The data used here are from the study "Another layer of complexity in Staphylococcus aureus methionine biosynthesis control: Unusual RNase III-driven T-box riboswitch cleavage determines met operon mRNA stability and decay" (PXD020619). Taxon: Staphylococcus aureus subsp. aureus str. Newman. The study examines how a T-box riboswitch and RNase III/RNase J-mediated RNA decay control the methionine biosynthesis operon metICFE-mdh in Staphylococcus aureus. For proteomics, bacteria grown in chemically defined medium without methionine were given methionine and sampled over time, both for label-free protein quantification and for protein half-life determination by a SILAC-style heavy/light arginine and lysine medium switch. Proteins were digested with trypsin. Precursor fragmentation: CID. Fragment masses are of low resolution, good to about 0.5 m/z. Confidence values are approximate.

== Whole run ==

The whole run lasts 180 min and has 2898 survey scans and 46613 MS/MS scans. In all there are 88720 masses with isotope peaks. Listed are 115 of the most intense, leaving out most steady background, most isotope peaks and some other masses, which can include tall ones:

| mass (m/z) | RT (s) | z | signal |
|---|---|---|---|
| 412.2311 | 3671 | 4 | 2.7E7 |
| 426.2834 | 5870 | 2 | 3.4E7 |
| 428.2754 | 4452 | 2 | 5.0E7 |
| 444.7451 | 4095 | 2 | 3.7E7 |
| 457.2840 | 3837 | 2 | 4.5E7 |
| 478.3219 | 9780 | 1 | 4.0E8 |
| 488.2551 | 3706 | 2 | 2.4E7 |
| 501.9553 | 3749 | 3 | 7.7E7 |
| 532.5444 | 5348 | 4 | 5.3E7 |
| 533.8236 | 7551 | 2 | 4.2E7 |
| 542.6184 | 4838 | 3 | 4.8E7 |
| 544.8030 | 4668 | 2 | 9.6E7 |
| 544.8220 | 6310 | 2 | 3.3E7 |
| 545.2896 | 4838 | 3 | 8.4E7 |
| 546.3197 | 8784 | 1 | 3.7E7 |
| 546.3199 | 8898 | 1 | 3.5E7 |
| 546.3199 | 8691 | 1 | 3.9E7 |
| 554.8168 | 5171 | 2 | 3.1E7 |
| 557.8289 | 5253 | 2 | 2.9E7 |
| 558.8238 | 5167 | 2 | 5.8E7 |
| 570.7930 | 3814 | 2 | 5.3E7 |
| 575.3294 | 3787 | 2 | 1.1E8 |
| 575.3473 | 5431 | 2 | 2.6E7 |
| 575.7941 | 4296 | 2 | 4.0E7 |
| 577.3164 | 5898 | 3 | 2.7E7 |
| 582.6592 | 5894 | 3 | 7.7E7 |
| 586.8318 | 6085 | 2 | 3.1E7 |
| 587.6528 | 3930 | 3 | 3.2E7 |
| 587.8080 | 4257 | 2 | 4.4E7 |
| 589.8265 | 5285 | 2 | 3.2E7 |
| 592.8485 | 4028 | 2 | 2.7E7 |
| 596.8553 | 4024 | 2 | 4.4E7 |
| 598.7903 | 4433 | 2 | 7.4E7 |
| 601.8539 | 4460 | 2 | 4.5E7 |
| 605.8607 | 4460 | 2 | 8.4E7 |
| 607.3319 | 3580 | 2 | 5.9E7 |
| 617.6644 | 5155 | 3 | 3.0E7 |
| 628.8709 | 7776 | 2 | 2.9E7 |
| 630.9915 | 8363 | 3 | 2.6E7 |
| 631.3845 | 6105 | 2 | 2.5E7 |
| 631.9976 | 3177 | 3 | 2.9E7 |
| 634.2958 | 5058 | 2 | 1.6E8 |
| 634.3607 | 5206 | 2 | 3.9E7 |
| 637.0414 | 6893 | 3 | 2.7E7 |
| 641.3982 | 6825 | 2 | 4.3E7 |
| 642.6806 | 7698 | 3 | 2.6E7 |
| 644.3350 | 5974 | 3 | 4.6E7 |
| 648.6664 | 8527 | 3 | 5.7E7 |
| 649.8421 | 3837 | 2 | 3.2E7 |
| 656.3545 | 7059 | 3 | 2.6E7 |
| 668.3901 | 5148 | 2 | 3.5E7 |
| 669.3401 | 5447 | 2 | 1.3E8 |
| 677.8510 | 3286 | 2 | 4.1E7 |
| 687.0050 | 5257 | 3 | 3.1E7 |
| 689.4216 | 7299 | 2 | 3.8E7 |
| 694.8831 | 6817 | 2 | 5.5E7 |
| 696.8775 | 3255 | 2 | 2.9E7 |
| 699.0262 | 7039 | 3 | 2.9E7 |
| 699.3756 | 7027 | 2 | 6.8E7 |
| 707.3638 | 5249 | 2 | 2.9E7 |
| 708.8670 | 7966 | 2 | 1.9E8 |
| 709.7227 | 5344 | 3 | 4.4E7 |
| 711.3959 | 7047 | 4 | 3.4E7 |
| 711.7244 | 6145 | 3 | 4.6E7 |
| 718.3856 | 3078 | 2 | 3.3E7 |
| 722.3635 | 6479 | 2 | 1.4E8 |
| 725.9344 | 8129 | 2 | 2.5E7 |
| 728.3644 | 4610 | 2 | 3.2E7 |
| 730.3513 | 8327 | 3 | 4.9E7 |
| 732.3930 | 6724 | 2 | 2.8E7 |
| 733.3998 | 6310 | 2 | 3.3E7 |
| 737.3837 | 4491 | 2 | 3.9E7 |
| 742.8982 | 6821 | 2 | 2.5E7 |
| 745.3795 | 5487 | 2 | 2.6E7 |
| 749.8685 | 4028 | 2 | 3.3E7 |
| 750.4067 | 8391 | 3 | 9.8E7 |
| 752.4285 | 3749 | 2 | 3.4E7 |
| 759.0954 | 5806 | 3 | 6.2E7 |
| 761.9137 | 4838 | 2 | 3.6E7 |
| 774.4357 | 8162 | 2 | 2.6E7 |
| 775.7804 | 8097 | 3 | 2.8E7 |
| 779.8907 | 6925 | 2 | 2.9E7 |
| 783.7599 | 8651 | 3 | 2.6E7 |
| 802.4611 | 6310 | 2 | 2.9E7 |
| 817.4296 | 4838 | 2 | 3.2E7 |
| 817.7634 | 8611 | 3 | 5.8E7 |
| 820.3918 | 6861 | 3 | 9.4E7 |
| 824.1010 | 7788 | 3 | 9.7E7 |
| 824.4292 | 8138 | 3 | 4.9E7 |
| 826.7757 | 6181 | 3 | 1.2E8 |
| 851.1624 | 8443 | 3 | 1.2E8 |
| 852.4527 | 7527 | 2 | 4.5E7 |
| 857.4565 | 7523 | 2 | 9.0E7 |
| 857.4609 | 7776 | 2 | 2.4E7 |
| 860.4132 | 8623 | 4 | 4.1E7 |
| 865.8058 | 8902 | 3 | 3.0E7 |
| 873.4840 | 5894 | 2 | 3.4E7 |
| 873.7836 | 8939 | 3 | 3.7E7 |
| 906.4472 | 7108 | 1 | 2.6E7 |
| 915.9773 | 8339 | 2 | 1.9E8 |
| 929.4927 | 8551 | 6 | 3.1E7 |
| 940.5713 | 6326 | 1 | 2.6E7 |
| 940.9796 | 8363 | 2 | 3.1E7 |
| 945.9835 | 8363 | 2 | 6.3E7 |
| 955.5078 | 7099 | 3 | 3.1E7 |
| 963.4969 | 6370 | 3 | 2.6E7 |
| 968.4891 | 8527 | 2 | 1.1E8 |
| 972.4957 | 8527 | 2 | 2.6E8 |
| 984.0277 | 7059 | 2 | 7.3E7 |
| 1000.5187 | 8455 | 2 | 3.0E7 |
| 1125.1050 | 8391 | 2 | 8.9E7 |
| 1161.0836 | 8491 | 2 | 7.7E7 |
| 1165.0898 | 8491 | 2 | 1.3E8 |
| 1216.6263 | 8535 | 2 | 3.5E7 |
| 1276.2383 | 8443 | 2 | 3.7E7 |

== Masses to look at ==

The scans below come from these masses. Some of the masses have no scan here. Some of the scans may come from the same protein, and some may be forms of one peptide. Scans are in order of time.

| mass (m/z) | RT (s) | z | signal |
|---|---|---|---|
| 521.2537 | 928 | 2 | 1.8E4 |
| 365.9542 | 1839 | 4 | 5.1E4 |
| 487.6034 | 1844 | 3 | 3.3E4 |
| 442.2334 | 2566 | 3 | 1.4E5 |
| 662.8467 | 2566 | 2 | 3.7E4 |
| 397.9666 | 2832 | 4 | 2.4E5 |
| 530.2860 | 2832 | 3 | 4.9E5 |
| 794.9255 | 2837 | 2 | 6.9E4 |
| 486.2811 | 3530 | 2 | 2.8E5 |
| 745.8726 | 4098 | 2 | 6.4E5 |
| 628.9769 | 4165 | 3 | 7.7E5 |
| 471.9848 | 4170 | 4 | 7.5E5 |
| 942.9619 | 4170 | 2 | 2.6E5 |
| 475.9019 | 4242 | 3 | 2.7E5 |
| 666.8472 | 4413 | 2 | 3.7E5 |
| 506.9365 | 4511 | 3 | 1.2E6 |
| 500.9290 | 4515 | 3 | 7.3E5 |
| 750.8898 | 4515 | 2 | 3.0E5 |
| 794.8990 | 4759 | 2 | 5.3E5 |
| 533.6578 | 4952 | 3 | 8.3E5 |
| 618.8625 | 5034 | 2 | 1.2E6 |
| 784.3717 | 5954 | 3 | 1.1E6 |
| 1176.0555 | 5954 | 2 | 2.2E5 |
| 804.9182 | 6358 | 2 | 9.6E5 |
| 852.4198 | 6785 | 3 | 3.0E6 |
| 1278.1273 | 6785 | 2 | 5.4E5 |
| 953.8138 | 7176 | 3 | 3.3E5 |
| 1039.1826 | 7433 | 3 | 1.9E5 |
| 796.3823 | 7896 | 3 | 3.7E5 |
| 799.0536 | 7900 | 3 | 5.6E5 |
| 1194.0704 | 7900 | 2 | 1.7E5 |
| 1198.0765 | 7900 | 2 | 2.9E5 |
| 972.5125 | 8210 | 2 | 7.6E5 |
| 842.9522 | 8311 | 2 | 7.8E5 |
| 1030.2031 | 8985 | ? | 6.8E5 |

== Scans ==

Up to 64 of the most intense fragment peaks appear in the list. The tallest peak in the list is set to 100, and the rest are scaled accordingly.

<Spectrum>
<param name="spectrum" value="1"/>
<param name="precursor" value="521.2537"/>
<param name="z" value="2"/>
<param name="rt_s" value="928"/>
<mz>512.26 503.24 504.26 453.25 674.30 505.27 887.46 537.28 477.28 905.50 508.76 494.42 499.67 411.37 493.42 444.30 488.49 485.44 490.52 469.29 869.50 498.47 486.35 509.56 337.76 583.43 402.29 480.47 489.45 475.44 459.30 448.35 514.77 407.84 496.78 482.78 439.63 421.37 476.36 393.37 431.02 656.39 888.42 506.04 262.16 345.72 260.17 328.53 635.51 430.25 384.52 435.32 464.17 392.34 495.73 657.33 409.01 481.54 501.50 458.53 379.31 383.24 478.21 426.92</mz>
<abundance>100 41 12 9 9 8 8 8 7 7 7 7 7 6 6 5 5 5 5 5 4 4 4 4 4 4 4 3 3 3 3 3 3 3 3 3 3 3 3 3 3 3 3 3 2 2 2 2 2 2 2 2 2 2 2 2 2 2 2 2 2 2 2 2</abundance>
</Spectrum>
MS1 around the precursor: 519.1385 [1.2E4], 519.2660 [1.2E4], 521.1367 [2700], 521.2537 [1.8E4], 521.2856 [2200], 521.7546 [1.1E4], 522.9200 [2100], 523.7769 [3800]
Explained peaks:
m/z 512.26: p-H2O++
m/z 674.30: y6+
m/z 887.46: b8+
m/z 537.28: y5+
m/z 656.39: y6-H2O+
m/z 888.42: b8+ isotope
m/z 379.31: y3+
Top hit: YGFHGTSHK[Label:13C(6)15N(2)] - secure
From: Acetate kinase (ackA, A6QHP5)

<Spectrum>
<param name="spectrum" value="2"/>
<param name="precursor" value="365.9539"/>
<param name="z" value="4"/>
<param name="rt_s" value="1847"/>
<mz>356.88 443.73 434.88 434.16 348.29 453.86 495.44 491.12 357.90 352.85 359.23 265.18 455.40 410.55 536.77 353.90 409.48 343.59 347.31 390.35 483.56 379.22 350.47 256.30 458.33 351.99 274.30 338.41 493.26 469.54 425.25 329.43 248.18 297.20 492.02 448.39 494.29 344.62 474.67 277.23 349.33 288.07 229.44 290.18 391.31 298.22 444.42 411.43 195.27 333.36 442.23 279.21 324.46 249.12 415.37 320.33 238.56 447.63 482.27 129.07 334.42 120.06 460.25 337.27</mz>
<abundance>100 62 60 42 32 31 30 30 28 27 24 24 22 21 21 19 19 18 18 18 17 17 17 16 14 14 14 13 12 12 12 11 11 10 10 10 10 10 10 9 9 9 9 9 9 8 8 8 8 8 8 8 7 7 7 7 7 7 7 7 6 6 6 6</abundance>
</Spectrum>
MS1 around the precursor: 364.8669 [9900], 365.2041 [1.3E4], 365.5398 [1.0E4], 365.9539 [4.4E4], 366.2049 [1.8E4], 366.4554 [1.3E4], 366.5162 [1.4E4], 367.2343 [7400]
Explained peaks:
m/z 443.73: y7++
m/z 434.16: b7++
m/z 348.29: y3+
m/z 495.44: y4+
m/z 352.85: b6++
m/z 536.77: y9++
m/z 379.22: y6++
m/z 274.30: b2+ or y2-NH3+
m/z 493.26: y8++
m/z 195.27: b3++
m/z 120.06: immonium F
Top hit: K[Label:13C(6)15N(2)]HDSVEYVFGK[Label:13C(6)15N(2)]K[Label:13C(6)15N(2)] - secure
From: 2-oxoglutarate dehydrogenase E1 component (odhA, A6QGW6)

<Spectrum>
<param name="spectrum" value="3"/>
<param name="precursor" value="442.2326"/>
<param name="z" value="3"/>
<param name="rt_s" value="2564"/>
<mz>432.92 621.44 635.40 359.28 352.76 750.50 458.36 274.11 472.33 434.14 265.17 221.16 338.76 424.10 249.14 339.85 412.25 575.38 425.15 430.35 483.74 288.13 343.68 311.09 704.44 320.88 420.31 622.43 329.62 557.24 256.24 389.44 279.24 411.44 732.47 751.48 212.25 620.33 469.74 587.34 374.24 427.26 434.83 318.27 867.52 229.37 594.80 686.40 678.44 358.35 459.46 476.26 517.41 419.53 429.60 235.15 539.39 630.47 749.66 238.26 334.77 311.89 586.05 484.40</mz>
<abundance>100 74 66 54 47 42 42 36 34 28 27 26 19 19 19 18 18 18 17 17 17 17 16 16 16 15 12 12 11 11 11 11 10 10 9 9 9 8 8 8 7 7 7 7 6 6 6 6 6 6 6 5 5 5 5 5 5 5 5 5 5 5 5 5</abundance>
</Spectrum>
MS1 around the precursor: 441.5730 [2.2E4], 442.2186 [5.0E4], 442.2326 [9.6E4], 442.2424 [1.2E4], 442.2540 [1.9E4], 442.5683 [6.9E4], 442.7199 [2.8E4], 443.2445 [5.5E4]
Compared with scan 2, the neutral mass is about 136.11 Da lighter. The peaks in common include scan 2's b6++. Moved by the same mass: scan 2's y3+ to 212.25 (y2+ here), y4+ to 359.28 (y3+ here).
Explained peaks:
m/z 621.44: y5+
m/z 359.28: y3+
m/z 352.76: b6++
m/z 750.50: y6+
m/z 458.36: y4+
m/z 274.11: b2+
m/z 575.38: b5+
m/z 483.74: b8++
m/z 288.13: b5++
m/z 704.44: b6+
m/z 622.43: y5+ isotope
m/z 256.24: b2-H2O+
m/z 279.24: b5-H2O++
m/z 732.47: y6-H2O+
m/z 751.48: y6+ isotope
m/z 212.25: y2+
m/z 867.52: b7+
m/z 594.80: y10++
m/z 686.40: b6-H2O+
m/z 459.46: y4+ isotope
m/z 476.26: b4+
Top hit: K[Label:13C(6)15N(2)]HDSVEYVFGK[Label:13C(6)15N(2)] - secure
From: 2-oxoglutarate dehydrogenase E1 component (odhA, A6QGW6)

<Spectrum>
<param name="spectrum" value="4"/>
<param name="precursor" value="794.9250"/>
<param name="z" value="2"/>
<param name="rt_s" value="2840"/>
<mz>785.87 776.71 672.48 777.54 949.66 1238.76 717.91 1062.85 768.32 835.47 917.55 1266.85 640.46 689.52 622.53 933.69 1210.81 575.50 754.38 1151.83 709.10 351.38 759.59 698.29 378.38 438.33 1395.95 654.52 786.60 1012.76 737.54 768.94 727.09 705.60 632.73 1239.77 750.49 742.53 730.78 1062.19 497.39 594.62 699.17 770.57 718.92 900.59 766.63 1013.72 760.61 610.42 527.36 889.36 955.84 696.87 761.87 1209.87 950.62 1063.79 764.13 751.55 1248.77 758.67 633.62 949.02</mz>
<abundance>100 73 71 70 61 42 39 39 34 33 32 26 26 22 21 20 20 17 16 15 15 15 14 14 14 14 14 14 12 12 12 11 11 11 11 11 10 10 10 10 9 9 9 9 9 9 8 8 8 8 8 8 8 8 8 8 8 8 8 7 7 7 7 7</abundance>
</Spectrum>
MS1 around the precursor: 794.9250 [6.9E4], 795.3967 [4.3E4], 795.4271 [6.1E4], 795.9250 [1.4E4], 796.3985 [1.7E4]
Explained peaks:
m/z 785.87: p-H2O++
m/z 672.48: y6+
m/z 949.66: y8+
m/z 1238.76: b11+
m/z 717.91: b13++
m/z 1062.85: y9+
m/z 835.47: y7+
m/z 917.55: b8+
m/z 1266.85: y11+
m/z 640.46: b6+
m/z 622.53: b6-H2O+
m/z 575.50: y5+
m/z 1151.83: b10+
m/z 351.38: y3+
m/z 438.33: y4+
m/z 1395.95: y12+
m/z 654.52: y6-H2O+
m/z 737.54: b7-NH3+
m/z 1239.77: b11+ isotope
m/z 900.59: b8-NH3+
m/z 766.63: y13++
m/z 527.36: b5+
m/z 1209.87: y10+
m/z 950.62: y8+ isotope
m/z 1063.79: y9+ isotope
m/z 1248.77: y11-H2O+
Top hit: GK[Label:13C(6)15N(2)]EGFINYPHSPVK[Label:13C(6)15N(2)] - secure
From: Acetate kinase (ackA, A6QHP5)

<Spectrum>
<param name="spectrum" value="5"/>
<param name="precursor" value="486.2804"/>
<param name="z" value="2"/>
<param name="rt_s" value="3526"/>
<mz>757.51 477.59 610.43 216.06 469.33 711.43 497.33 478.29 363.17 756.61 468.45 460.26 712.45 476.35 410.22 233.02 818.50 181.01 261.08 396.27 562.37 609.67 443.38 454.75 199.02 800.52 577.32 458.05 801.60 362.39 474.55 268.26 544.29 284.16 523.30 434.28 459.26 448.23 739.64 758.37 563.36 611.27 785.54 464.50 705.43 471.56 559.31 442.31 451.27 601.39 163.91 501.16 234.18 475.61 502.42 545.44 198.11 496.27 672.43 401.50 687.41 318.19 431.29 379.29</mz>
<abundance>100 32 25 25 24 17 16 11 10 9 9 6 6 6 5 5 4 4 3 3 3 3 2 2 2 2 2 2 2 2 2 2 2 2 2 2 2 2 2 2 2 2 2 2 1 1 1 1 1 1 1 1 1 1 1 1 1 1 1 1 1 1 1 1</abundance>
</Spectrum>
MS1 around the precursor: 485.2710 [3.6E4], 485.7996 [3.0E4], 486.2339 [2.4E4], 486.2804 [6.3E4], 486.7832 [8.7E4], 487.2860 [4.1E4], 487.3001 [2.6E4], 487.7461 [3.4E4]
Explained peaks:
m/z 477.59: p-H2O++
m/z 610.43: y5+
m/z 711.43: y6+
m/z 712.45: y6+ isotope
m/z 410.22: y3+
m/z 261.08: b2+
m/z 562.37: b5+
m/z 611.27: y5+ isotope
Top hit: FITSLPQR[Label:13C(6)15N(4)] - probable
From: Uncharacterized protein (NWMN_1197, A0A0H3K7U2)

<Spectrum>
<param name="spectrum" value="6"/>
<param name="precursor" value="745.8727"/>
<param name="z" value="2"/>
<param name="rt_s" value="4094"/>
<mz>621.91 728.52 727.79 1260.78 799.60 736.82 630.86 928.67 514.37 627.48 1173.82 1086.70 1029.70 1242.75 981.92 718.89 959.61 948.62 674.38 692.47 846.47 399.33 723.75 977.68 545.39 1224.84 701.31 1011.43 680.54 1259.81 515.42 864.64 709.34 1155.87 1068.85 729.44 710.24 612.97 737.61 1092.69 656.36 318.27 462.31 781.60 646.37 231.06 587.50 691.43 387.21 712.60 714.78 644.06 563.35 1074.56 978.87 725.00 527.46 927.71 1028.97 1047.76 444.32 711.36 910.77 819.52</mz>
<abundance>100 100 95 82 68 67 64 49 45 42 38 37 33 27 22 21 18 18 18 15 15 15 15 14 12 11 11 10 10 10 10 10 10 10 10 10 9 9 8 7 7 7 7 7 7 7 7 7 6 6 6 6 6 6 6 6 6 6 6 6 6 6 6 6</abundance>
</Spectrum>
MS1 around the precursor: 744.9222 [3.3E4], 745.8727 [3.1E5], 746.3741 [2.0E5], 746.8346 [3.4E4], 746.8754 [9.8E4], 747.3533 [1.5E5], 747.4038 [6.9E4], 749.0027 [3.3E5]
Explained peaks:
m/z 728.52: y6+
m/z 1260.78: y12+
m/z 799.60: y7+
m/z 736.82: p-H2O++
m/z 630.86: y12++
m/z 928.67: y8+
m/z 514.37: y4+
m/z 627.48: y5+
m/z 1173.82: y11+
m/z 1086.70: y10+
m/z 1029.70: y9+
m/z 1242.75: y12-H2O+
m/z 959.61: b10-H2O+
m/z 674.38: b7-H2O+
m/z 692.47: b7+
m/z 846.47: b9-H2O+
m/z 399.33: y3+
m/z 977.68: b10+
m/z 545.39: b6-H2O+
m/z 680.54: y13++
m/z 864.64: b9+
m/z 729.44: y6+ isotope
m/z 1092.69: b11+
m/z 318.27: b3+
m/z 462.31: b5+
m/z 781.60: y7-H2O+
m/z 587.50: y11++
m/z 387.21: b4-H2O+
m/z 563.35: b6+
m/z 1074.56: b11-H2O+
m/z 978.87: b10+ isotope
m/z 444.32: b5-H2O+
m/z 910.77: y8-H2O+
Top hit: MVSSGTEATLDTLR[Label:13C(6)15N(4)] - secure
From: Glutamate-1-semialdehyde 2,1-aminomutase 1 (hemL1, A6QHK1)

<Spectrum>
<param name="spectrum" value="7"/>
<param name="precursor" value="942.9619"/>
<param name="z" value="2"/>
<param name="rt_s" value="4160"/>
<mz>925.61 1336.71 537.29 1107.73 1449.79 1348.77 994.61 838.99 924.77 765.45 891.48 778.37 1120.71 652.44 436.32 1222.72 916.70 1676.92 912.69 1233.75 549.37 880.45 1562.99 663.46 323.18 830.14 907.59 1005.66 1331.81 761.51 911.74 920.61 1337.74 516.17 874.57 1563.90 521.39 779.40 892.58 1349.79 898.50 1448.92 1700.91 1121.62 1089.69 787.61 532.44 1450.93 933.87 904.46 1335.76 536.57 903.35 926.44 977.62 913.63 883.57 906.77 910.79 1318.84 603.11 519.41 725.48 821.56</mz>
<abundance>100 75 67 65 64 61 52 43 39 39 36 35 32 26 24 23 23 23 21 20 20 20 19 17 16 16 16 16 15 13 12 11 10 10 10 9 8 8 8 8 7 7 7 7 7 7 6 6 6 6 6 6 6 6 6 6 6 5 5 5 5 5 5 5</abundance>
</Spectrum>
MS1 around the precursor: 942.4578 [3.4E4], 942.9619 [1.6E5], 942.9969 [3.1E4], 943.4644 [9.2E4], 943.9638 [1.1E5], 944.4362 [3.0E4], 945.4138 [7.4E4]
Explained peaks:
m/z 1336.71: y12+
m/z 537.29: y5+
m/z 1107.73: y10+
m/z 1449.79: y13+
m/z 1348.77: b12+
m/z 994.61: y9+
m/z 838.99: y15++
m/z 765.45: y7+
m/z 891.48: b8+
m/z 778.37: b7+
m/z 1120.71: b10+
m/z 652.44: y6+
m/z 436.32: b4+
m/z 1222.72: y11+
m/z 1676.92: y15+
m/z 1233.75: b11+
m/z 549.37: b5+
m/z 880.45: y8+
m/z 1562.99: y14+
m/z 663.46: b6+
m/z 323.18: b3+
m/z 830.14: y15-H2O++
m/z 907.59: y16++
m/z 1005.66: b9+
m/z 1331.81: b12-NH3+
m/z 761.51: b7-NH3+
m/z 1337.74: y12+ isotope
m/z 874.57: b8-NH3+
m/z 521.39: a5+
m/z 779.40: b7+ isotope
m/z 892.58: b8+ isotope
m/z 1349.79: b12+ isotope
m/z 898.50: y16-H2O++
m/z 1700.91: b16+
m/z 1121.62: b10+ isotope
m/z 1089.69: y10-H2O+
m/z 532.44: b5-NH3+
m/z 1450.93: y13+ isotope
m/z 1318.84: y12-H2O+
m/z 519.41: y5-H2O+
m/z 725.48: y13++
Top hit: AHNIINDINDIDGTGHR[Label:13C(6)15N(4)] - secure
From: Acetate kinase (ackA, A6QHP5)

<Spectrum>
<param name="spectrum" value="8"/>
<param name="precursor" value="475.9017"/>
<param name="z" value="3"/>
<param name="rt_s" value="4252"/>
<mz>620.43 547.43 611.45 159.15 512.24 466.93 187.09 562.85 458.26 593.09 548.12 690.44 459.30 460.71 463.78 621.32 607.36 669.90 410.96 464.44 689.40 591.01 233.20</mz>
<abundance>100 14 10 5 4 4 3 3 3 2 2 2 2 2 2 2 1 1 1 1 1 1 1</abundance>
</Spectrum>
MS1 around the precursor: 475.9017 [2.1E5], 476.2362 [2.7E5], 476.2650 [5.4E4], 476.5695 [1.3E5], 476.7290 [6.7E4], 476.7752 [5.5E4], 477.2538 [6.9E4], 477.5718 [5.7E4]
Explained peaks:
m/z 620.43: y11++
m/z 611.45: y11-H2O++
m/z 159.15: a2+
m/z 512.24: y9++
m/z 187.09: b2+
m/z 562.85: y10++
Top hit: SVDTPAIFMDHGK[Label:13C(6)15N(2)] - secure
From: Glutamate-1-semialdehyde 2,1-aminomutase 1 (hemL1, A6QHK1)

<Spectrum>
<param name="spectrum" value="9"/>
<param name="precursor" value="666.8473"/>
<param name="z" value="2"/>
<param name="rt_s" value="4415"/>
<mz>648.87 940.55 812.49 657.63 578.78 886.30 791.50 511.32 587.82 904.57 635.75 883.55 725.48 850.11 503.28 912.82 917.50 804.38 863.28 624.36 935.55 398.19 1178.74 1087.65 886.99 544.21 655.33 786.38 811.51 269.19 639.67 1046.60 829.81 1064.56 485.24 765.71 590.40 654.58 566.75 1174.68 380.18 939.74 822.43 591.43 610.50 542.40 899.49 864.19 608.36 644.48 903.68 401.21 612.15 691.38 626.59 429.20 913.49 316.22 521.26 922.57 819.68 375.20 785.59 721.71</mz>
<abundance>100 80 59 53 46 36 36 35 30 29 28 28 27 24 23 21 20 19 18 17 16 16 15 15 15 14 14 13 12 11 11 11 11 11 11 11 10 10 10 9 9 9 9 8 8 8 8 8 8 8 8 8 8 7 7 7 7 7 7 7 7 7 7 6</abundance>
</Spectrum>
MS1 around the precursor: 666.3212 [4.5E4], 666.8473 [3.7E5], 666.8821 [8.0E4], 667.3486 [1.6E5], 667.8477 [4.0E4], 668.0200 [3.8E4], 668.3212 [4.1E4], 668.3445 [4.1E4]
Explained peaks:
m/z 940.55: y9+
m/z 812.49: y7+
m/z 657.63: p-H2O++
m/z 511.32: y4+
m/z 587.82: y11++
m/z 883.55: y8+
m/z 725.48: y6+
m/z 503.28: b6-H2O+
m/z 917.50: b10-H2O+
m/z 804.38: b9-H2O+
m/z 624.36: y5+
m/z 935.55: b10+
m/z 398.19: y3+
m/z 1178.74: b12+
m/z 1087.65: y10+
m/z 269.19: y2+
m/z 1046.60: b11-H2O+
m/z 1064.56: b11+
m/z 1174.68: y11+
m/z 822.43: b9+
m/z 608.36: b7+
m/z 691.38: b8-H2O+
m/z 521.26: b6+
m/z 922.57: y9-H2O+
m/z 375.20: b4-H2O+
Top hit: GTSFGASTLLENK[Label:13C(6)15N(2)] - secure
From: Glutamate-1-semialdehyde 2,1-aminomutase 1 (hemL1, A6QHK1)

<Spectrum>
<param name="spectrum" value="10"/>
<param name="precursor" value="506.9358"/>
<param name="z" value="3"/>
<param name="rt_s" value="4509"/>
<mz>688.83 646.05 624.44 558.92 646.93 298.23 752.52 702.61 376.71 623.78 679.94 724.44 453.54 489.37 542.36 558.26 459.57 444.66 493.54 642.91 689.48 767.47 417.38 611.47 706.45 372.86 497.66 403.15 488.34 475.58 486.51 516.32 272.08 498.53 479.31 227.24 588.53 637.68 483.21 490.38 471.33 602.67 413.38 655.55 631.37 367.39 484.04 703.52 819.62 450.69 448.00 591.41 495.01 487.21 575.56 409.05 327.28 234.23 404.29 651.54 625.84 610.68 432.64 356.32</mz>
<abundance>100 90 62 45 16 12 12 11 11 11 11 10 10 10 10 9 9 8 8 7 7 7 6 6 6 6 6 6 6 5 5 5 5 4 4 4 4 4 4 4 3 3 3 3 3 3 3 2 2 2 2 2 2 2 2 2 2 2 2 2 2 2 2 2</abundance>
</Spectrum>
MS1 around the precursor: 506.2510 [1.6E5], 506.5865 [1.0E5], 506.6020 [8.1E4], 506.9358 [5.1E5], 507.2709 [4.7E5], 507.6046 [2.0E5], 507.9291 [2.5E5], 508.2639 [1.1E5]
Explained peaks:
m/z 688.83: y11++
m/z 624.44: y10++
m/z 558.92: y9++
m/z 298.23: y2+
m/z 752.52: y6+
m/z 376.71: y6++
m/z 679.94: y11-H2O++
m/z 724.44: y12++
m/z 489.37: b9++
m/z 542.36: y4+
m/z 444.66: y7++
m/z 493.54: y8-H2O++
m/z 767.47: b7+
m/z 403.15: b4+
m/z 516.32: b5+
m/z 413.38: y3+
m/z 655.55: y5+
m/z 631.37: b6+
m/z 404.29: b4+ isotope
Top hit: AAEMLDK[Label:13C(6)15N(2)]PIEDLR[Label:13C(6)15N(4)] - secure
From: Acetate kinase (ackA, A6QHP5)

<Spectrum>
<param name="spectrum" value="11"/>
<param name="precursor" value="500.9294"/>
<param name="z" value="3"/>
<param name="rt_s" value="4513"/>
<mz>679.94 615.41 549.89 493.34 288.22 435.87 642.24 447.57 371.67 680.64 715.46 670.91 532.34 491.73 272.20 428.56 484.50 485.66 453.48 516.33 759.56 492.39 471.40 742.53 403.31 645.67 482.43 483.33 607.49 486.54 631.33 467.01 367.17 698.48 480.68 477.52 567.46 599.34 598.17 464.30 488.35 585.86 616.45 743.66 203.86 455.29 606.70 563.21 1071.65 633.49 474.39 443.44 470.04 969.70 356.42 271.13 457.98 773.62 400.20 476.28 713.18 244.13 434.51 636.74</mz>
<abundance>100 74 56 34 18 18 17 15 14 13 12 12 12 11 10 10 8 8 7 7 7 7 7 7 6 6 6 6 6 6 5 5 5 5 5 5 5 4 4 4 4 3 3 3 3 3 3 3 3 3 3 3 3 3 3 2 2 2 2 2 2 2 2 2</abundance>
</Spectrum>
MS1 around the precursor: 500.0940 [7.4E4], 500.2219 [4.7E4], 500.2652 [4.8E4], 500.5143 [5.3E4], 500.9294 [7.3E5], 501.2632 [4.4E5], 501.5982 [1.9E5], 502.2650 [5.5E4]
Relative to scan 10, this peptide measures about 18.02 Da lighter. Shared peaks include that scan's b5+ and b6+. Moved by the same mass, divided by the ion's charge: that scan's y7++ to 435.87, y10++ to 615.41, y11++ to 679.94, y12++ to 715.46.
Explained peaks:
m/z 679.94: y11++
m/z 615.41: y10++
m/z 549.89: y9++ or b10++
m/z 493.34: y8++
m/z 288.22: y2+
m/z 435.87: y7++
m/z 715.46: y12++
m/z 670.91: y11-H2O++
m/z 532.34: y4+
m/z 272.20: b3+
m/z 428.56: b8++
m/z 484.50: y8-H2O++
m/z 516.33: b5+
m/z 759.56: b7+
m/z 742.53: y6+
m/z 631.33: b6+
m/z 488.35: a5+
m/z 743.66: y6+ isotope
m/z 969.70: b9+
m/z 244.13: a3+
Top hit: AAEMLDKPIEDLR - secure
From: Acetate kinase (ackA, A6QHP5)

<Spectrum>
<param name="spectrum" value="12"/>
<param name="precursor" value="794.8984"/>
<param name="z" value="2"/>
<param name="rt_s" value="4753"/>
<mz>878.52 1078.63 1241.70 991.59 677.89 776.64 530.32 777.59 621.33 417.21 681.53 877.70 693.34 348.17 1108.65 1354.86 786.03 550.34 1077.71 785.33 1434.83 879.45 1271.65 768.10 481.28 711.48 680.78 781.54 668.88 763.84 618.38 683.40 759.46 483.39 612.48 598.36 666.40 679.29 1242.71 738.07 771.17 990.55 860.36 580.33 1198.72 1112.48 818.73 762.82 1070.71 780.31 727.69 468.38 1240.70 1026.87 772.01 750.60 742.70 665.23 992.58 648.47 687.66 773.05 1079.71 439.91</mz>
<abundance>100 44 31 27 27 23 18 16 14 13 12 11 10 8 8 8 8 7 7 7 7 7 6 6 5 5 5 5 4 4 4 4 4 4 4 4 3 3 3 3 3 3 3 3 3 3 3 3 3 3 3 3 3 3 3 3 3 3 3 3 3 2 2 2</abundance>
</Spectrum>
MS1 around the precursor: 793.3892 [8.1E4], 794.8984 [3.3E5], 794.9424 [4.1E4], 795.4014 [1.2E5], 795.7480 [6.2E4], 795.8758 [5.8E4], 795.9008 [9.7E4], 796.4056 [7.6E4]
Explained peaks:
m/z 878.52: y6+
m/z 1078.63: y8+
m/z 1241.70: y9+
m/z 991.59: y7+
m/z 677.89: y10++
m/z 621.33: y9++
m/z 693.34: b6-H2O+
m/z 348.17: b3+
m/z 1108.65: b9+
m/z 1354.86: y10+
m/z 786.03: p-H2O++
m/z 1434.83: b11+
m/z 879.45: y6+ isotope
m/z 1271.65: b10+
m/z 481.28: y3+
m/z 711.48: b6+
m/z 781.54: y5+
m/z 618.38: y4+
m/z 759.46: y11++
m/z 483.39: a4+
m/z 598.36: b5+
m/z 1242.71: y9+ isotope
m/z 580.33: b5-H2O+
m/z 992.58: y7+ isotope
m/z 1079.71: y8+ isotope
m/z 439.91: y6++
Top hit: AYLYSLPYHYYK[Label:13C(6)15N(2)] - secure
From: Acetate kinase (ackA, A6QHP5)

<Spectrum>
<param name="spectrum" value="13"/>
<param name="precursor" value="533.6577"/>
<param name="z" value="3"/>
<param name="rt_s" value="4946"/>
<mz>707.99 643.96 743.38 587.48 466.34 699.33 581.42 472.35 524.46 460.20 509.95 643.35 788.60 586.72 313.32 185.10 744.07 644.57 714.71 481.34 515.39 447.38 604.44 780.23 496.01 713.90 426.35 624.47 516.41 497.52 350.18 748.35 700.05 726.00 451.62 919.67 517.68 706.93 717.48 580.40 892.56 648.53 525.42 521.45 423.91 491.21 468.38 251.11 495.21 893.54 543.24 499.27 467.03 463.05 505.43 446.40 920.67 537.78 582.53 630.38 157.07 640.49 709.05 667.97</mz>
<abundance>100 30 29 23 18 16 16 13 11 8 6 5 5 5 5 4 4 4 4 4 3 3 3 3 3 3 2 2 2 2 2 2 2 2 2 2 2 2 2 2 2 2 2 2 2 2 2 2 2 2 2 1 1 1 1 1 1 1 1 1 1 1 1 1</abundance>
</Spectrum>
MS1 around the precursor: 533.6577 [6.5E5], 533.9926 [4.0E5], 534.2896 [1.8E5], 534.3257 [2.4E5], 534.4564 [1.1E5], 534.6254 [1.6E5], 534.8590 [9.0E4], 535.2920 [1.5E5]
Explained peaks:
m/z 707.99: y12++
m/z 643.96: y11++
m/z 743.38: y13++
m/z 587.48: y10++
m/z 466.34: y4-H2O+
m/z 699.33: y12-H2O++ or y12-NH3++
m/z 581.42: y5+
m/z 472.35: y8-H2O++ or y12+++
m/z 509.95: b9++
m/z 313.32: b3+
m/z 185.10: b2+
m/z 481.34: y8++
m/z 426.35: b4+
m/z 919.67: b8+
m/z 920.67: b8+ isotope
m/z 582.53: y5+ isotope
Top hit: LAQLVIDR[Label:13C(6)15N(4)]VPSIEK[Label:13C(6)15N(2)] - secure
From: Glutamate-1-semialdehyde 2,1-aminomutase 1 (hemL1, A6QHK1)

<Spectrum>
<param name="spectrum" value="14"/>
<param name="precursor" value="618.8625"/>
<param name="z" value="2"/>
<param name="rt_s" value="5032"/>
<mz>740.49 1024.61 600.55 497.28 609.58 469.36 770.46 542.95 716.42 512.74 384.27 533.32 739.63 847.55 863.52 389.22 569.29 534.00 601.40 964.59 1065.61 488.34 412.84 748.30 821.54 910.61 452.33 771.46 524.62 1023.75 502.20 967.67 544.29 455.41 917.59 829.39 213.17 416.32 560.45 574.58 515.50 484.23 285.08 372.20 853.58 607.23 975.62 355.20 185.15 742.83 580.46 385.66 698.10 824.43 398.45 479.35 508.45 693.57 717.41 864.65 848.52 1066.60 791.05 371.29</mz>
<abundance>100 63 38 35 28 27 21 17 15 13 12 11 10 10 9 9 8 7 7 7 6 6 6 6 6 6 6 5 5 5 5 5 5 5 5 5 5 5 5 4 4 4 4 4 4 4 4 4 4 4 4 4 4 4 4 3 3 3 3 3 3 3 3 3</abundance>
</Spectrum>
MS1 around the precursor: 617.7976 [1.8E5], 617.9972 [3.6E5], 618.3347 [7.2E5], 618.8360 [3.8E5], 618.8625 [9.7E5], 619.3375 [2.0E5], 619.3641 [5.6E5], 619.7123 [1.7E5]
Explained peaks:
m/z 740.49: y8+
m/z 1024.61: y12+
m/z 497.28: b6+
m/z 469.36: a6+
m/z 512.74: y12++
m/z 384.27: b5+
m/z 569.29: y13++
m/z 821.54: b10+
m/z 910.61: y10+
m/z 967.67: y11+
m/z 544.29: y6+
m/z 213.17: b2+
m/z 416.32: y4+
m/z 853.58: y9+
m/z 185.15: a2+
m/z 479.35: b6-H2O+
m/z 693.57: b8+
Top hit: VIGGGLPVGAFGGK[Label:13C(6)15N(2)] - secure
From: Glutamate-1-semialdehyde 2,1-aminomutase 1 (hemL1, A6QHK1)

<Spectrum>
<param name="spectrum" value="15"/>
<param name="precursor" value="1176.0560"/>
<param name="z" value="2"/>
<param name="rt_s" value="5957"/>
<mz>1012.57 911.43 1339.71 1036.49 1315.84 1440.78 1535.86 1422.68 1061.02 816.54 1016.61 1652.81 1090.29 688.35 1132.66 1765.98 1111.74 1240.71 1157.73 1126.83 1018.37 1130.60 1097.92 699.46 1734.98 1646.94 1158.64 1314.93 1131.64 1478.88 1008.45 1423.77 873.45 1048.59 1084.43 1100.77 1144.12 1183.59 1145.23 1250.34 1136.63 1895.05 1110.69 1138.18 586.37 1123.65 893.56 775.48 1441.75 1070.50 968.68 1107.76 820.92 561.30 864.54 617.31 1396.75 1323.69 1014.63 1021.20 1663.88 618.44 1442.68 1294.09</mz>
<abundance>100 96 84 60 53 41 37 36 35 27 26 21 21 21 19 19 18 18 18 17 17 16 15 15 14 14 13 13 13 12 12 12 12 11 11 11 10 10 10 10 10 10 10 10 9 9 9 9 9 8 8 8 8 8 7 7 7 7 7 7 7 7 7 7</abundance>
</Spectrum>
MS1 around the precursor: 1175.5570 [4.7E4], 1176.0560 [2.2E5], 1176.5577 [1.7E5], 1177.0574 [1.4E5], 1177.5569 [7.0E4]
Explained peaks:
m/z 1012.57: y9+
m/z 911.43: y8+
m/z 1339.71: b12+
m/z 1036.49: b9+
m/z 1315.84: y12+
m/z 1440.78: b13+
m/z 1535.86: y14+
m/z 1422.68: b13-H2O+
m/z 816.54: b7+
m/z 1016.61: y18++
m/z 1652.81: b15+
m/z 688.35: b6+
m/z 1765.98: b16+
m/z 1111.74: y10+
m/z 1240.71: b11+
m/z 1126.83: y20++
m/z 699.46: y6+
m/z 1734.98: y16+
m/z 1646.94: y15-NH3+
m/z 1478.88: y13+
m/z 1008.45: a9+
m/z 1423.77: b13-H2O+ isotope
m/z 873.45: b8+
m/z 1183.59: b10+
m/z 1895.05: y17+
m/z 586.37: y5+
m/z 893.56: y8-H2O+
m/z 1441.75: b13+ isotope
m/z 617.31: b5+
m/z 1663.88: y15+
Top hit: VGYHC[Carbamidomethyl]AQGYFGVTPDLTC[Carbamidomethyl]LGK[Label:13C(6)15N(2)] - secure
From: Glutamate-1-semialdehyde 2,1-aminomutase 1 (hemL1, A6QHK1)

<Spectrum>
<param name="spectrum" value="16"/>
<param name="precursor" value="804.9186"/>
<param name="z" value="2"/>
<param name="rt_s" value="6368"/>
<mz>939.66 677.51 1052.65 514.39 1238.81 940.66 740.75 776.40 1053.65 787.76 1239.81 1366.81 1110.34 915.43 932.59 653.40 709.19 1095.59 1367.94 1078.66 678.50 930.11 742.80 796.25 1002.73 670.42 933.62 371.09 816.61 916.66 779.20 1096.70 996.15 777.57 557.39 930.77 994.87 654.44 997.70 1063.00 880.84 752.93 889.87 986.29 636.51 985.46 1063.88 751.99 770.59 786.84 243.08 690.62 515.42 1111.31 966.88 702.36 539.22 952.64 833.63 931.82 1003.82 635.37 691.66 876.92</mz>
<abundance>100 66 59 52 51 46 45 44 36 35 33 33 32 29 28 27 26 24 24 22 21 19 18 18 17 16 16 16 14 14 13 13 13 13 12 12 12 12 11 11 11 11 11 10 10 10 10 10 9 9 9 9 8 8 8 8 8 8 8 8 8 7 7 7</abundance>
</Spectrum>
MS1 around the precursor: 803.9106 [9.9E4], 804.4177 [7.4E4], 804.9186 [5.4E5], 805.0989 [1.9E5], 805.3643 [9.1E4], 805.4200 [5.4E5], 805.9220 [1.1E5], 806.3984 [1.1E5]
Explained peaks:
m/z 939.66: y7+
m/z 677.51: y5+
m/z 1052.65: y8+
m/z 514.39: y4+
m/z 1238.81: y9+
m/z 940.66: y7+ isotope
m/z 776.40: y6+
m/z 1053.65: y8+ isotope
m/z 1239.81: y9+ isotope
m/z 1366.81: y11+
m/z 915.43: b8-NH3+
m/z 932.59: b8+
m/z 653.40: b6-NH3+
m/z 1095.59: b9+
m/z 1367.94: y11+ isotope
m/z 1078.66: b9-NH3+
m/z 678.50: y5+ isotope
m/z 796.25: p-H2O++
m/z 670.42: b6+
m/z 933.62: b8+ isotope
m/z 371.09: b4+
m/z 1096.70: b9+ isotope
m/z 777.57: y6+ isotope
m/z 557.39: b5+
m/z 654.44: b6-NH3+ isotope
m/z 243.08: b2+
m/z 515.42: y4+ isotope
m/z 539.22: b5-H2O+
m/z 833.63: b7+
Top hit: NQGAWLYVYPYVK[Label:13C(6)15N(2)] - secure
From: 2-oxoglutarate dehydrogenase E1 component (odhA, A6QGW6)

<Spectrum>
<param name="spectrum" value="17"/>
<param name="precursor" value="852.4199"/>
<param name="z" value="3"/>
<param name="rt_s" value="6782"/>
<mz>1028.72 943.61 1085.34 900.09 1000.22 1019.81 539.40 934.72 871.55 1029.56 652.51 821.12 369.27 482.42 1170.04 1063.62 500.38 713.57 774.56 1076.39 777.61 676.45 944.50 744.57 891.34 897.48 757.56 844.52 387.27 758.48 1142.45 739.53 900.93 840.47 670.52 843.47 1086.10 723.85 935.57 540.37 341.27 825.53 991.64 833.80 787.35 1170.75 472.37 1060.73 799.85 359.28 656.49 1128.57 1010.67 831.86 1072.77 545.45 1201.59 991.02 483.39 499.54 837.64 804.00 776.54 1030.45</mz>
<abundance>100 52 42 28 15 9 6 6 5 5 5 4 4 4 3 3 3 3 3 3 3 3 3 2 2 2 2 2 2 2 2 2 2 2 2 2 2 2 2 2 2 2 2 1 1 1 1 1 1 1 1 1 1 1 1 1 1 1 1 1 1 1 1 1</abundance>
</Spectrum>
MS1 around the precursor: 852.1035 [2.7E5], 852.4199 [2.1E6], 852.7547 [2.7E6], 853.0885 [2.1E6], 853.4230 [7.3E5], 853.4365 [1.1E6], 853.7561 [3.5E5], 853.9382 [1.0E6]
Explained peaks:
m/z 1028.72: y20++
m/z 943.61: y18++
m/z 1085.34: y21++
m/z 900.09: y17++ or b18++
m/z 1000.22: y19++
m/z 1019.81: y20-H2O++ or b20-H2O++
m/z 539.40: b6-H2O+
m/z 871.55: y16++
m/z 652.51: b7-H2O+
m/z 821.12: y15++
m/z 369.27: b4-H2O+
m/z 1170.04: y23++
m/z 500.38: b5+
m/z 777.61: y14++
m/z 676.45: y12++
m/z 897.48: b10-H2O+
m/z 844.52: y8+
m/z 387.27: b4+
m/z 540.37: b6-H2O+ isotope
Top hit: ESGLLGLSGTSSDLR[Label:13C(6)15N(4)]DLSEEAESGK[Label:13C(6)15N(2)] - secure
From: Acetate kinase (ackA, A6QHP5)

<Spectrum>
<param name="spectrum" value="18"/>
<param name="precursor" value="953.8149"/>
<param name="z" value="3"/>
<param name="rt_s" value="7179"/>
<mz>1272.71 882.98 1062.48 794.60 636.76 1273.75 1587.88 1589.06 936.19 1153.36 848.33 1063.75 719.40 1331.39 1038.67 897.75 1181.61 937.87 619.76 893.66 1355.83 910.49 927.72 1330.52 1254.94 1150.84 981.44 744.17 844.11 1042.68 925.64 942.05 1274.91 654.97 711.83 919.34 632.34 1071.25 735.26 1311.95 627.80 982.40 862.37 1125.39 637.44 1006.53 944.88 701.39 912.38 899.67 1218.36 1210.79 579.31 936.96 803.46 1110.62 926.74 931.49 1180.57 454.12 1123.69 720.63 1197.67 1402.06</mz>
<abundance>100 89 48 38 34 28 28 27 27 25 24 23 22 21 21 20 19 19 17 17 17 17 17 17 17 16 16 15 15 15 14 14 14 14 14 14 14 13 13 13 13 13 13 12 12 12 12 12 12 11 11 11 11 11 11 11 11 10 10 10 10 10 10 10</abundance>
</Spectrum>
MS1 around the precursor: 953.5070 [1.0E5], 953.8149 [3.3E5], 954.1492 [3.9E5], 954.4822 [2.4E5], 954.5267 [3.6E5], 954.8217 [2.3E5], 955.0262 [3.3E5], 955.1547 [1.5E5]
Explained peaks:
m/z 1272.71: y11+
m/z 1062.48: y9+
m/z 794.60: b15++
m/z 636.76: y11++
m/z 1273.75: y11+ isotope
m/z 1587.88: b15+
m/z 1589.06: b15+ isotope
m/z 848.33: y7+
m/z 719.40: y6+
m/z 1330.52: y24++
m/z 632.34: y5+
m/z 1071.25: b20++
m/z 862.37: b8+
m/z 1006.53: b19++
m/z 701.39: y6-H2O+ or y12++
m/z 899.67: b17++
m/z 803.46: y14++
m/z 1110.62: b10+
m/z 931.49: y8-H2O+
m/z 1180.57: b11-NH3+
m/z 1197.67: b11+
Top hit: TVAK[Label:13C(6)15N(2)]PIDEFTSGGFEPILTESYQADK[Label:13C(6)15N(2)] - secure
From: 2-oxoglutarate dehydrogenase E1 component (odhA, A6QGW6)

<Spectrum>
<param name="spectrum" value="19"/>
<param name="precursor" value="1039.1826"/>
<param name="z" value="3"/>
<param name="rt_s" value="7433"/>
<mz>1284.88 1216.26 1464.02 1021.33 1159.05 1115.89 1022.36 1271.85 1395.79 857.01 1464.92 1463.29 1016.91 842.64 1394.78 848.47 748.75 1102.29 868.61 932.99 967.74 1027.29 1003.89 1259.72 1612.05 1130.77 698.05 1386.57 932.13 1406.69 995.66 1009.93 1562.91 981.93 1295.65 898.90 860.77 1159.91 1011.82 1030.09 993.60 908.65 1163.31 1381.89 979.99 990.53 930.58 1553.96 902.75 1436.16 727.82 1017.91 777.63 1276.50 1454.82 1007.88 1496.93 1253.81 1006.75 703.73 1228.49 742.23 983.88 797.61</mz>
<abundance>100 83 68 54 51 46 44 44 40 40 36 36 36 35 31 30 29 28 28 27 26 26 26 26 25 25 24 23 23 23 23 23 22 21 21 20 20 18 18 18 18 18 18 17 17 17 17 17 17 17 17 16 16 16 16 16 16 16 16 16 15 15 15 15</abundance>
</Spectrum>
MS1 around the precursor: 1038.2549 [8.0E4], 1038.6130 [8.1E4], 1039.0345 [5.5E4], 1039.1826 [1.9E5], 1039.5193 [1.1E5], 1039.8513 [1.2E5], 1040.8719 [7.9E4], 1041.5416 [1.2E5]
Explained peaks:
m/z 1284.88: y23++
m/z 1216.26: y22++
m/z 1464.02: y12+
m/z 1159.05: y21++
m/z 1115.89: y20++
m/z 857.01: y23+++
m/z 1464.92: y12+ isotope
m/z 868.61: b8-H2O+
m/z 967.74: y8+
m/z 1259.72: y10+
m/z 1130.77: y9+
m/z 1406.69: y11+
m/z 1562.91: y13+
m/z 1295.65: b12-NH3+
m/z 993.60: b19++
m/z 1553.96: b15+
m/z 902.75: y16++
m/z 727.82: b14++
m/z 777.63: b15++
m/z 1454.82: b14+
Top hit: ATFDIHNSPLSEAAVVGFEYGYNVENK[Label:13C(6)15N(2)]K[Label:13C(6)15N(2)] - probable
From: 2-oxoglutarate dehydrogenase E1 component (odhA, A6QGW6)

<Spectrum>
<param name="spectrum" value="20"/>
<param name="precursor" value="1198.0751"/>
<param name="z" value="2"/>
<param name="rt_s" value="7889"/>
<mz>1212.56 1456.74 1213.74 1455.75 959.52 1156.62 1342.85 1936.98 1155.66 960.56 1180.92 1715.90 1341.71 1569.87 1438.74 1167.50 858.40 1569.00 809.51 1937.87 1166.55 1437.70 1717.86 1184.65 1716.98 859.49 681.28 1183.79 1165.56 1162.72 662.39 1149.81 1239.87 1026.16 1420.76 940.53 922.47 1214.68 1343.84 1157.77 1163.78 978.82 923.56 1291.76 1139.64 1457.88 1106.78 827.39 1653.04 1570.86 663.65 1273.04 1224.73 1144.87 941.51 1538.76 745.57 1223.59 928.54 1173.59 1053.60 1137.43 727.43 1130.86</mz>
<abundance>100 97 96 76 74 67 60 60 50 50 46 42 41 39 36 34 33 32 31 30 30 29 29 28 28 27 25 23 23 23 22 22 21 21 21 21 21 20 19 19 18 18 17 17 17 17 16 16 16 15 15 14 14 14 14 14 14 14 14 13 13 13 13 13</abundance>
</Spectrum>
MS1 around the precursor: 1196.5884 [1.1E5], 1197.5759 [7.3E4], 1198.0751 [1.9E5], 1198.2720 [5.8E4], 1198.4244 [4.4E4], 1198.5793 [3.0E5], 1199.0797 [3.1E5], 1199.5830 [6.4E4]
Explained peaks:
m/z 1212.56: y11+
m/z 1213.74: y11+ isotope
m/z 1455.75: y13+
m/z 959.52: y8+
m/z 1155.66: y10+
m/z 960.56: y8+ isotope
m/z 1715.90: y15+
m/z 1341.71: y12+
m/z 1569.87: y14+ isotope
m/z 1438.74: y13-NH3+
m/z 858.40: y7+
m/z 1569.00: y14+
m/z 809.51: b8-H2O+
m/z 1166.55: b11-NH3+
m/z 1437.70: y13-H2O+
m/z 1716.98: y15+ isotope
m/z 1165.56: b11-H2O+
m/z 1162.72: y21++
m/z 662.39: b7-H2O+
m/z 940.53: b9+
m/z 922.47: b9-H2O+
m/z 827.39: b8+
m/z 1223.59: b12-NH3+
m/z 727.43: y6-NH3+
Top hit: AGSMIGYFLNEGPVTNFEQANK[Label:13C(6)15N(2)] - probable
From: Glutamate-1-semialdehyde 2,1-aminomutase 1 (hemL1, A6QHK1)

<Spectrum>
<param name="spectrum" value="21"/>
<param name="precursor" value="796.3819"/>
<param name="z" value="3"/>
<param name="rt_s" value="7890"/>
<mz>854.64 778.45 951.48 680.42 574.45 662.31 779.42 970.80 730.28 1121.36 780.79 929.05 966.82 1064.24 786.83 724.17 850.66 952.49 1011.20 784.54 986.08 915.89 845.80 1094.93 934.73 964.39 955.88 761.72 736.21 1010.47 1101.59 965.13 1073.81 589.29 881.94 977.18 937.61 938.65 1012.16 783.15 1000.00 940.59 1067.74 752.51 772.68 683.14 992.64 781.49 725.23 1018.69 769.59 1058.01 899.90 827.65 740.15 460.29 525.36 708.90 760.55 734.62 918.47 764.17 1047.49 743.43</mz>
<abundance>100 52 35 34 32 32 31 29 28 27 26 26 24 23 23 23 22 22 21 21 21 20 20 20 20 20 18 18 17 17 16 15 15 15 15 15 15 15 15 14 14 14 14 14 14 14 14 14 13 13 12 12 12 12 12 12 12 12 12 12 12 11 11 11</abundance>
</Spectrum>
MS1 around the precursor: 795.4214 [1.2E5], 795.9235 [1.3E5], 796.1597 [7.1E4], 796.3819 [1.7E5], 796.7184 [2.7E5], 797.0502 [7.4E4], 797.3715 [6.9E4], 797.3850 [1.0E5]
Compared with scan 20, this peptide measures about 8.01 Da lighter. Shared peaks include scan 20's b9+. Moved by the same mass: scan 20's y7+ to 850.66, y8+ to 951.48.
Explained peaks:
m/z 854.64: y15++
m/z 951.48: y8+
m/z 680.42: b7+
m/z 574.45: y10++
m/z 662.31: b7-H2O+
m/z 1121.36: b21++ or y20-H2O++
m/z 1064.24: b20++
m/z 850.66: y7+
m/z 952.49: y8+ isotope
m/z 589.29: y5+
m/z 940.59: b9+
m/z 769.59: b15++
m/z 460.29: y4+ or b5+
Top hit: AGSMIGYFLNEGPVTNFEQANK - probable
From: Glutamate-1-semialdehyde 2,1-aminomutase 1 (hemL1, A6QHK1)

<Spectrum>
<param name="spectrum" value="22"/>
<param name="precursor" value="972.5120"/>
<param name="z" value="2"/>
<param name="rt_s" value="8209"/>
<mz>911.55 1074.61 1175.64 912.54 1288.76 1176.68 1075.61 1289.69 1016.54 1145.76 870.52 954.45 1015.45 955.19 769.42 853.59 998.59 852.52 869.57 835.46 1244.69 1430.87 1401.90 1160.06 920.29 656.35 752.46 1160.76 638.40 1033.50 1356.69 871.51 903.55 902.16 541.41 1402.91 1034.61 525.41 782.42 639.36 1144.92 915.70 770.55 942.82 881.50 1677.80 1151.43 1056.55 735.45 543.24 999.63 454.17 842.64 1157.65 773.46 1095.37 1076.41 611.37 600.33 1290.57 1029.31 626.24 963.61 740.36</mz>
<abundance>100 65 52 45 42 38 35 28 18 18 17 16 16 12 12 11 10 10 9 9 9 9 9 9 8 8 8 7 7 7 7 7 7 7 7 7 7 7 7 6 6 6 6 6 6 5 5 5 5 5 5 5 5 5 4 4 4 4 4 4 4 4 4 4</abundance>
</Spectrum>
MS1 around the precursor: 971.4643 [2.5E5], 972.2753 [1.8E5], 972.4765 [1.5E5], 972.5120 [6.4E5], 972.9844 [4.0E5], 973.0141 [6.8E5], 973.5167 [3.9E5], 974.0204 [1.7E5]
Explained peaks:
m/z 911.55: y8+
m/z 1074.61: y9+
m/z 1175.64: y10+
m/z 912.54: y8+ isotope
m/z 1288.76: y11+
m/z 1176.68: y10+ isotope
m/z 1075.61: y9+ isotope
m/z 1289.69: y11+ isotope
m/z 1016.54: b9-NH3+
m/z 870.52: b8+
m/z 1015.45: b9-H2O+
m/z 769.42: b7+
m/z 853.59: b8-NH3+
m/z 852.52: b8-H2O+
m/z 1401.90: y12+
m/z 656.35: b6+
m/z 752.46: b7-NH3+
m/z 638.40: b6-H2O+
m/z 1033.50: b9+
m/z 871.51: b8+ isotope
m/z 1402.91: y12+ isotope
m/z 525.41: b5-H2O+
m/z 770.55: b7+ isotope
m/z 1056.55: y9-H2O+
m/z 543.24: b5+
m/z 454.17: b4-H2O+
m/z 1157.65: y10-H2O+
m/z 963.61: p-H2O++
Top hit: EINDALLTYPDGFNILK[Label:13C(6)15N(2)] - probable
From: 2-oxoglutarate dehydrogenase E1 component (odhA, A6QGW6)

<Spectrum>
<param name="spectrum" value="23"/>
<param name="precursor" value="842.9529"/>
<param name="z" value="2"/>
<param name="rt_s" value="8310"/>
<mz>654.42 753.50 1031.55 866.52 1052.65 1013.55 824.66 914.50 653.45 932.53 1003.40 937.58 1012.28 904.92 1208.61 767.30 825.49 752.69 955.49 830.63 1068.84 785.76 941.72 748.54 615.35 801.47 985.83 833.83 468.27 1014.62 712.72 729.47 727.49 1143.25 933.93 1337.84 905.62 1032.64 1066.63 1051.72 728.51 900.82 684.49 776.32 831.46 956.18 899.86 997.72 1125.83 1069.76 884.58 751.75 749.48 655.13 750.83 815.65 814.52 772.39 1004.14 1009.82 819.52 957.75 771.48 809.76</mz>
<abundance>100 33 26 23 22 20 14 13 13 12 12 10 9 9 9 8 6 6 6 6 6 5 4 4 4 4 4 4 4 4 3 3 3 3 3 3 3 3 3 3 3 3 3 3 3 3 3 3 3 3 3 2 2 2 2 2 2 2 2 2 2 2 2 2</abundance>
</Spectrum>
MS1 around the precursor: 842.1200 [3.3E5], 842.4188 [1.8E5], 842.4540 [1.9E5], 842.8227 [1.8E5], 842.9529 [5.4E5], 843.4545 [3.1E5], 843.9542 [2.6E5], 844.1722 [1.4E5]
Explained peaks:
m/z 654.42: y5+
m/z 753.50: y6+
m/z 1031.55: b10+
m/z 866.52: y7+
m/z 1052.65: y9+
m/z 1013.55: b10-H2O+
m/z 914.50: b9-H2O+
m/z 932.53: b9+
m/z 937.58: y8+
m/z 1208.61: y11+
m/z 748.54: b7+
m/z 615.35: b6-H2O+
m/z 801.47: b8-H2O+
m/z 1014.62: b10-H2O+ isotope
m/z 1337.84: y12+
m/z 1032.64: b10+ isotope
m/z 749.48: b7+ isotope
m/z 819.52: b8+
Top hit: FSIEGVDALVPMLQR[Label:13C(6)15N(4)] - secure
From: 2-oxoglutarate dehydrogenase E1 component (odhA, A6QGW6)

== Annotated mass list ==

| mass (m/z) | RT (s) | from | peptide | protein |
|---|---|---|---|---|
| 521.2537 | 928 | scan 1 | YGFHGTSHK[Label:13C(6)15N(2)] | ackA |
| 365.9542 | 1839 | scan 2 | K[Label:13C(6)15N(2)]HDSVEYVFGK[Label:13C(6)15N(2)]K[Label:13C(6)15N(2)] | odhA |
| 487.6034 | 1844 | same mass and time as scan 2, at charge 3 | K[Label:13C(6)15N(2)]HDSVEYVFGK[Label:13C(6)15N(2)]K[Label:13C(6)15N(2)] | odhA |
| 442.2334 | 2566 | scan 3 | K[Label:13C(6)15N(2)]HDSVEYVFGK[Label:13C(6)15N(2)] | odhA |
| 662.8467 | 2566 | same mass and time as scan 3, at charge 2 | K[Label:13C(6)15N(2)]HDSVEYVFGK[Label:13C(6)15N(2)] | odhA |
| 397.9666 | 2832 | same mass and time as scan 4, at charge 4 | GK[Label:13C(6)15N(2)]EGFINYPHSPVK[Label:13C(6)15N(2)] | ackA |
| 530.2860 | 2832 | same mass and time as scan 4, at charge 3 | GK[Label:13C(6)15N(2)]EGFINYPHSPVK[Label:13C(6)15N(2)] | ackA |
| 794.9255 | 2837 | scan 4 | GK[Label:13C(6)15N(2)]EGFINYPHSPVK[Label:13C(6)15N(2)] | ackA |
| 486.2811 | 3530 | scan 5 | FITSLPQR[Label:13C(6)15N(4)] | Uncharacterized protein (A0A0H3K7U2) |
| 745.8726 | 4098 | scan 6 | MVSSGTEATLDTLR[Label:13C(6)15N(4)] | hemL1 |
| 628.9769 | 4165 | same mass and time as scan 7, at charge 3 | AHNIINDINDIDGTGHR[Label:13C(6)15N(4)] | ackA |
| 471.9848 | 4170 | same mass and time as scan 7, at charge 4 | AHNIINDINDIDGTGHR[Label:13C(6)15N(4)] | ackA |
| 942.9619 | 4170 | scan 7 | AHNIINDINDIDGTGHR[Label:13C(6)15N(4)] | ackA |
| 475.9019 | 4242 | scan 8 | SVDTPAIFMDHGK[Label:13C(6)15N(2)] | hemL1 |
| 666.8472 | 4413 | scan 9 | GTSFGASTLLENK[Label:13C(6)15N(2)] | hemL1 |
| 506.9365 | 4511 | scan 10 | AAEMLDK[Label:13C(6)15N(2)]PIEDLR[Label:13C(6)15N(4)] | ackA |
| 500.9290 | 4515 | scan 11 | AAEMLDKPIEDLR | ackA |
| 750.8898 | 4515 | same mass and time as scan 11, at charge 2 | AAEMLDKPIEDLR | ackA |
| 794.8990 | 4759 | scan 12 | AYLYSLPYHYYK[Label:13C(6)15N(2)] | ackA |
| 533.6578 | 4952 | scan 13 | LAQLVIDR[Label:13C(6)15N(4)]VPSIEK[Label:13C(6)15N(2)] | hemL1 |
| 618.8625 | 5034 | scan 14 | VIGGGLPVGAFGGK[Label:13C(6)15N(2)] | hemL1 |
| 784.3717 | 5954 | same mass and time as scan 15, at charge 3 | VGYHC[Carbamidomethyl]AQGYFGVTPDLTC[Carbamidomethyl]LGK[Label:13C(6)15N(2)] | hemL1 |
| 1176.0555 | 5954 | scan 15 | VGYHC[Carbamidomethyl]AQGYFGVTPDLTC[Carbamidomethyl]LGK[Label:13C(6)15N(2)] | hemL1 |
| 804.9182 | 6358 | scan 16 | NQGAWLYVYPYVK[Label:13C(6)15N(2)] | odhA |
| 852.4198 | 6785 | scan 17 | ESGLLGLSGTSSDLR[Label:13C(6)15N(4)]DLSEEAESGK[Label:13C(6)15N(2)] | ackA |
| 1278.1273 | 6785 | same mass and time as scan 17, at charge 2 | ESGLLGLSGTSSDLR[Label:13C(6)15N(4)]DLSEEAESGK[Label:13C(6)15N(2)] | ackA |
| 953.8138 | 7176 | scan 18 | TVAK[Label:13C(6)15N(2)]PIDEFTSGGFEPILTESYQADK[Label:13C(6)15N(2)] | odhA |
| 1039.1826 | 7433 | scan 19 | ATFDIHNSPLSEAAVVGFEYGYNVENK[Label:13C(6)15N(2)]K[Label:13C(6)15N(2)] | odhA |
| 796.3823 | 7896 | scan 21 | AGSMIGYFLNEGPVTNFEQANK | hemL1 |
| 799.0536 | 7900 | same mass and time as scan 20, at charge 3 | AGSMIGYFLNEGPVTNFEQANK[Label:13C(6)15N(2)] | hemL1 |
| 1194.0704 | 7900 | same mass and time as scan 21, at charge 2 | AGSMIGYFLNEGPVTNFEQANK | hemL1 |
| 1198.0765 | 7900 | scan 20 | AGSMIGYFLNEGPVTNFEQANK[Label:13C(6)15N(2)] | hemL1 |
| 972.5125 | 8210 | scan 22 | EINDALLTYPDGFNILK[Label:13C(6)15N(2)] | odhA |
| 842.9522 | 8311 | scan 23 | FSIEGVDALVPMLQR[Label:13C(6)15N(4)] | odhA |
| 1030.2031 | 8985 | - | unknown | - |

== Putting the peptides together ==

- Scans 1, 4, 7, 10, 11, 12 and 17: 6 peptides of Acetate kinase (ackA, A6QHP5). These scans cover residues 74-90, 158-169, 176-184, 190-202, 270-294 and 364-377 of its 400 residues.
- Scans 2, 3, 16, 18, 19, 22 and 23: 7 peptides of 2-oxoglutarate dehydrogenase E1 component (odhA, A6QGW6). These scans cover residues 209-223, 477-488, 553-569, 648-675, 787-812 and 877-889 of its 932 residues.
- Scans 6, 8, 9, 13, 14, 15, 20 and 21: 7 peptides of Glutamate-1-semialdehyde 2,1-aminomutase 1 (hemL1, A6QHK1). These scans cover residues 30-42, 84-110, 113-126, 247-281 and 352-373 of its 428 residues.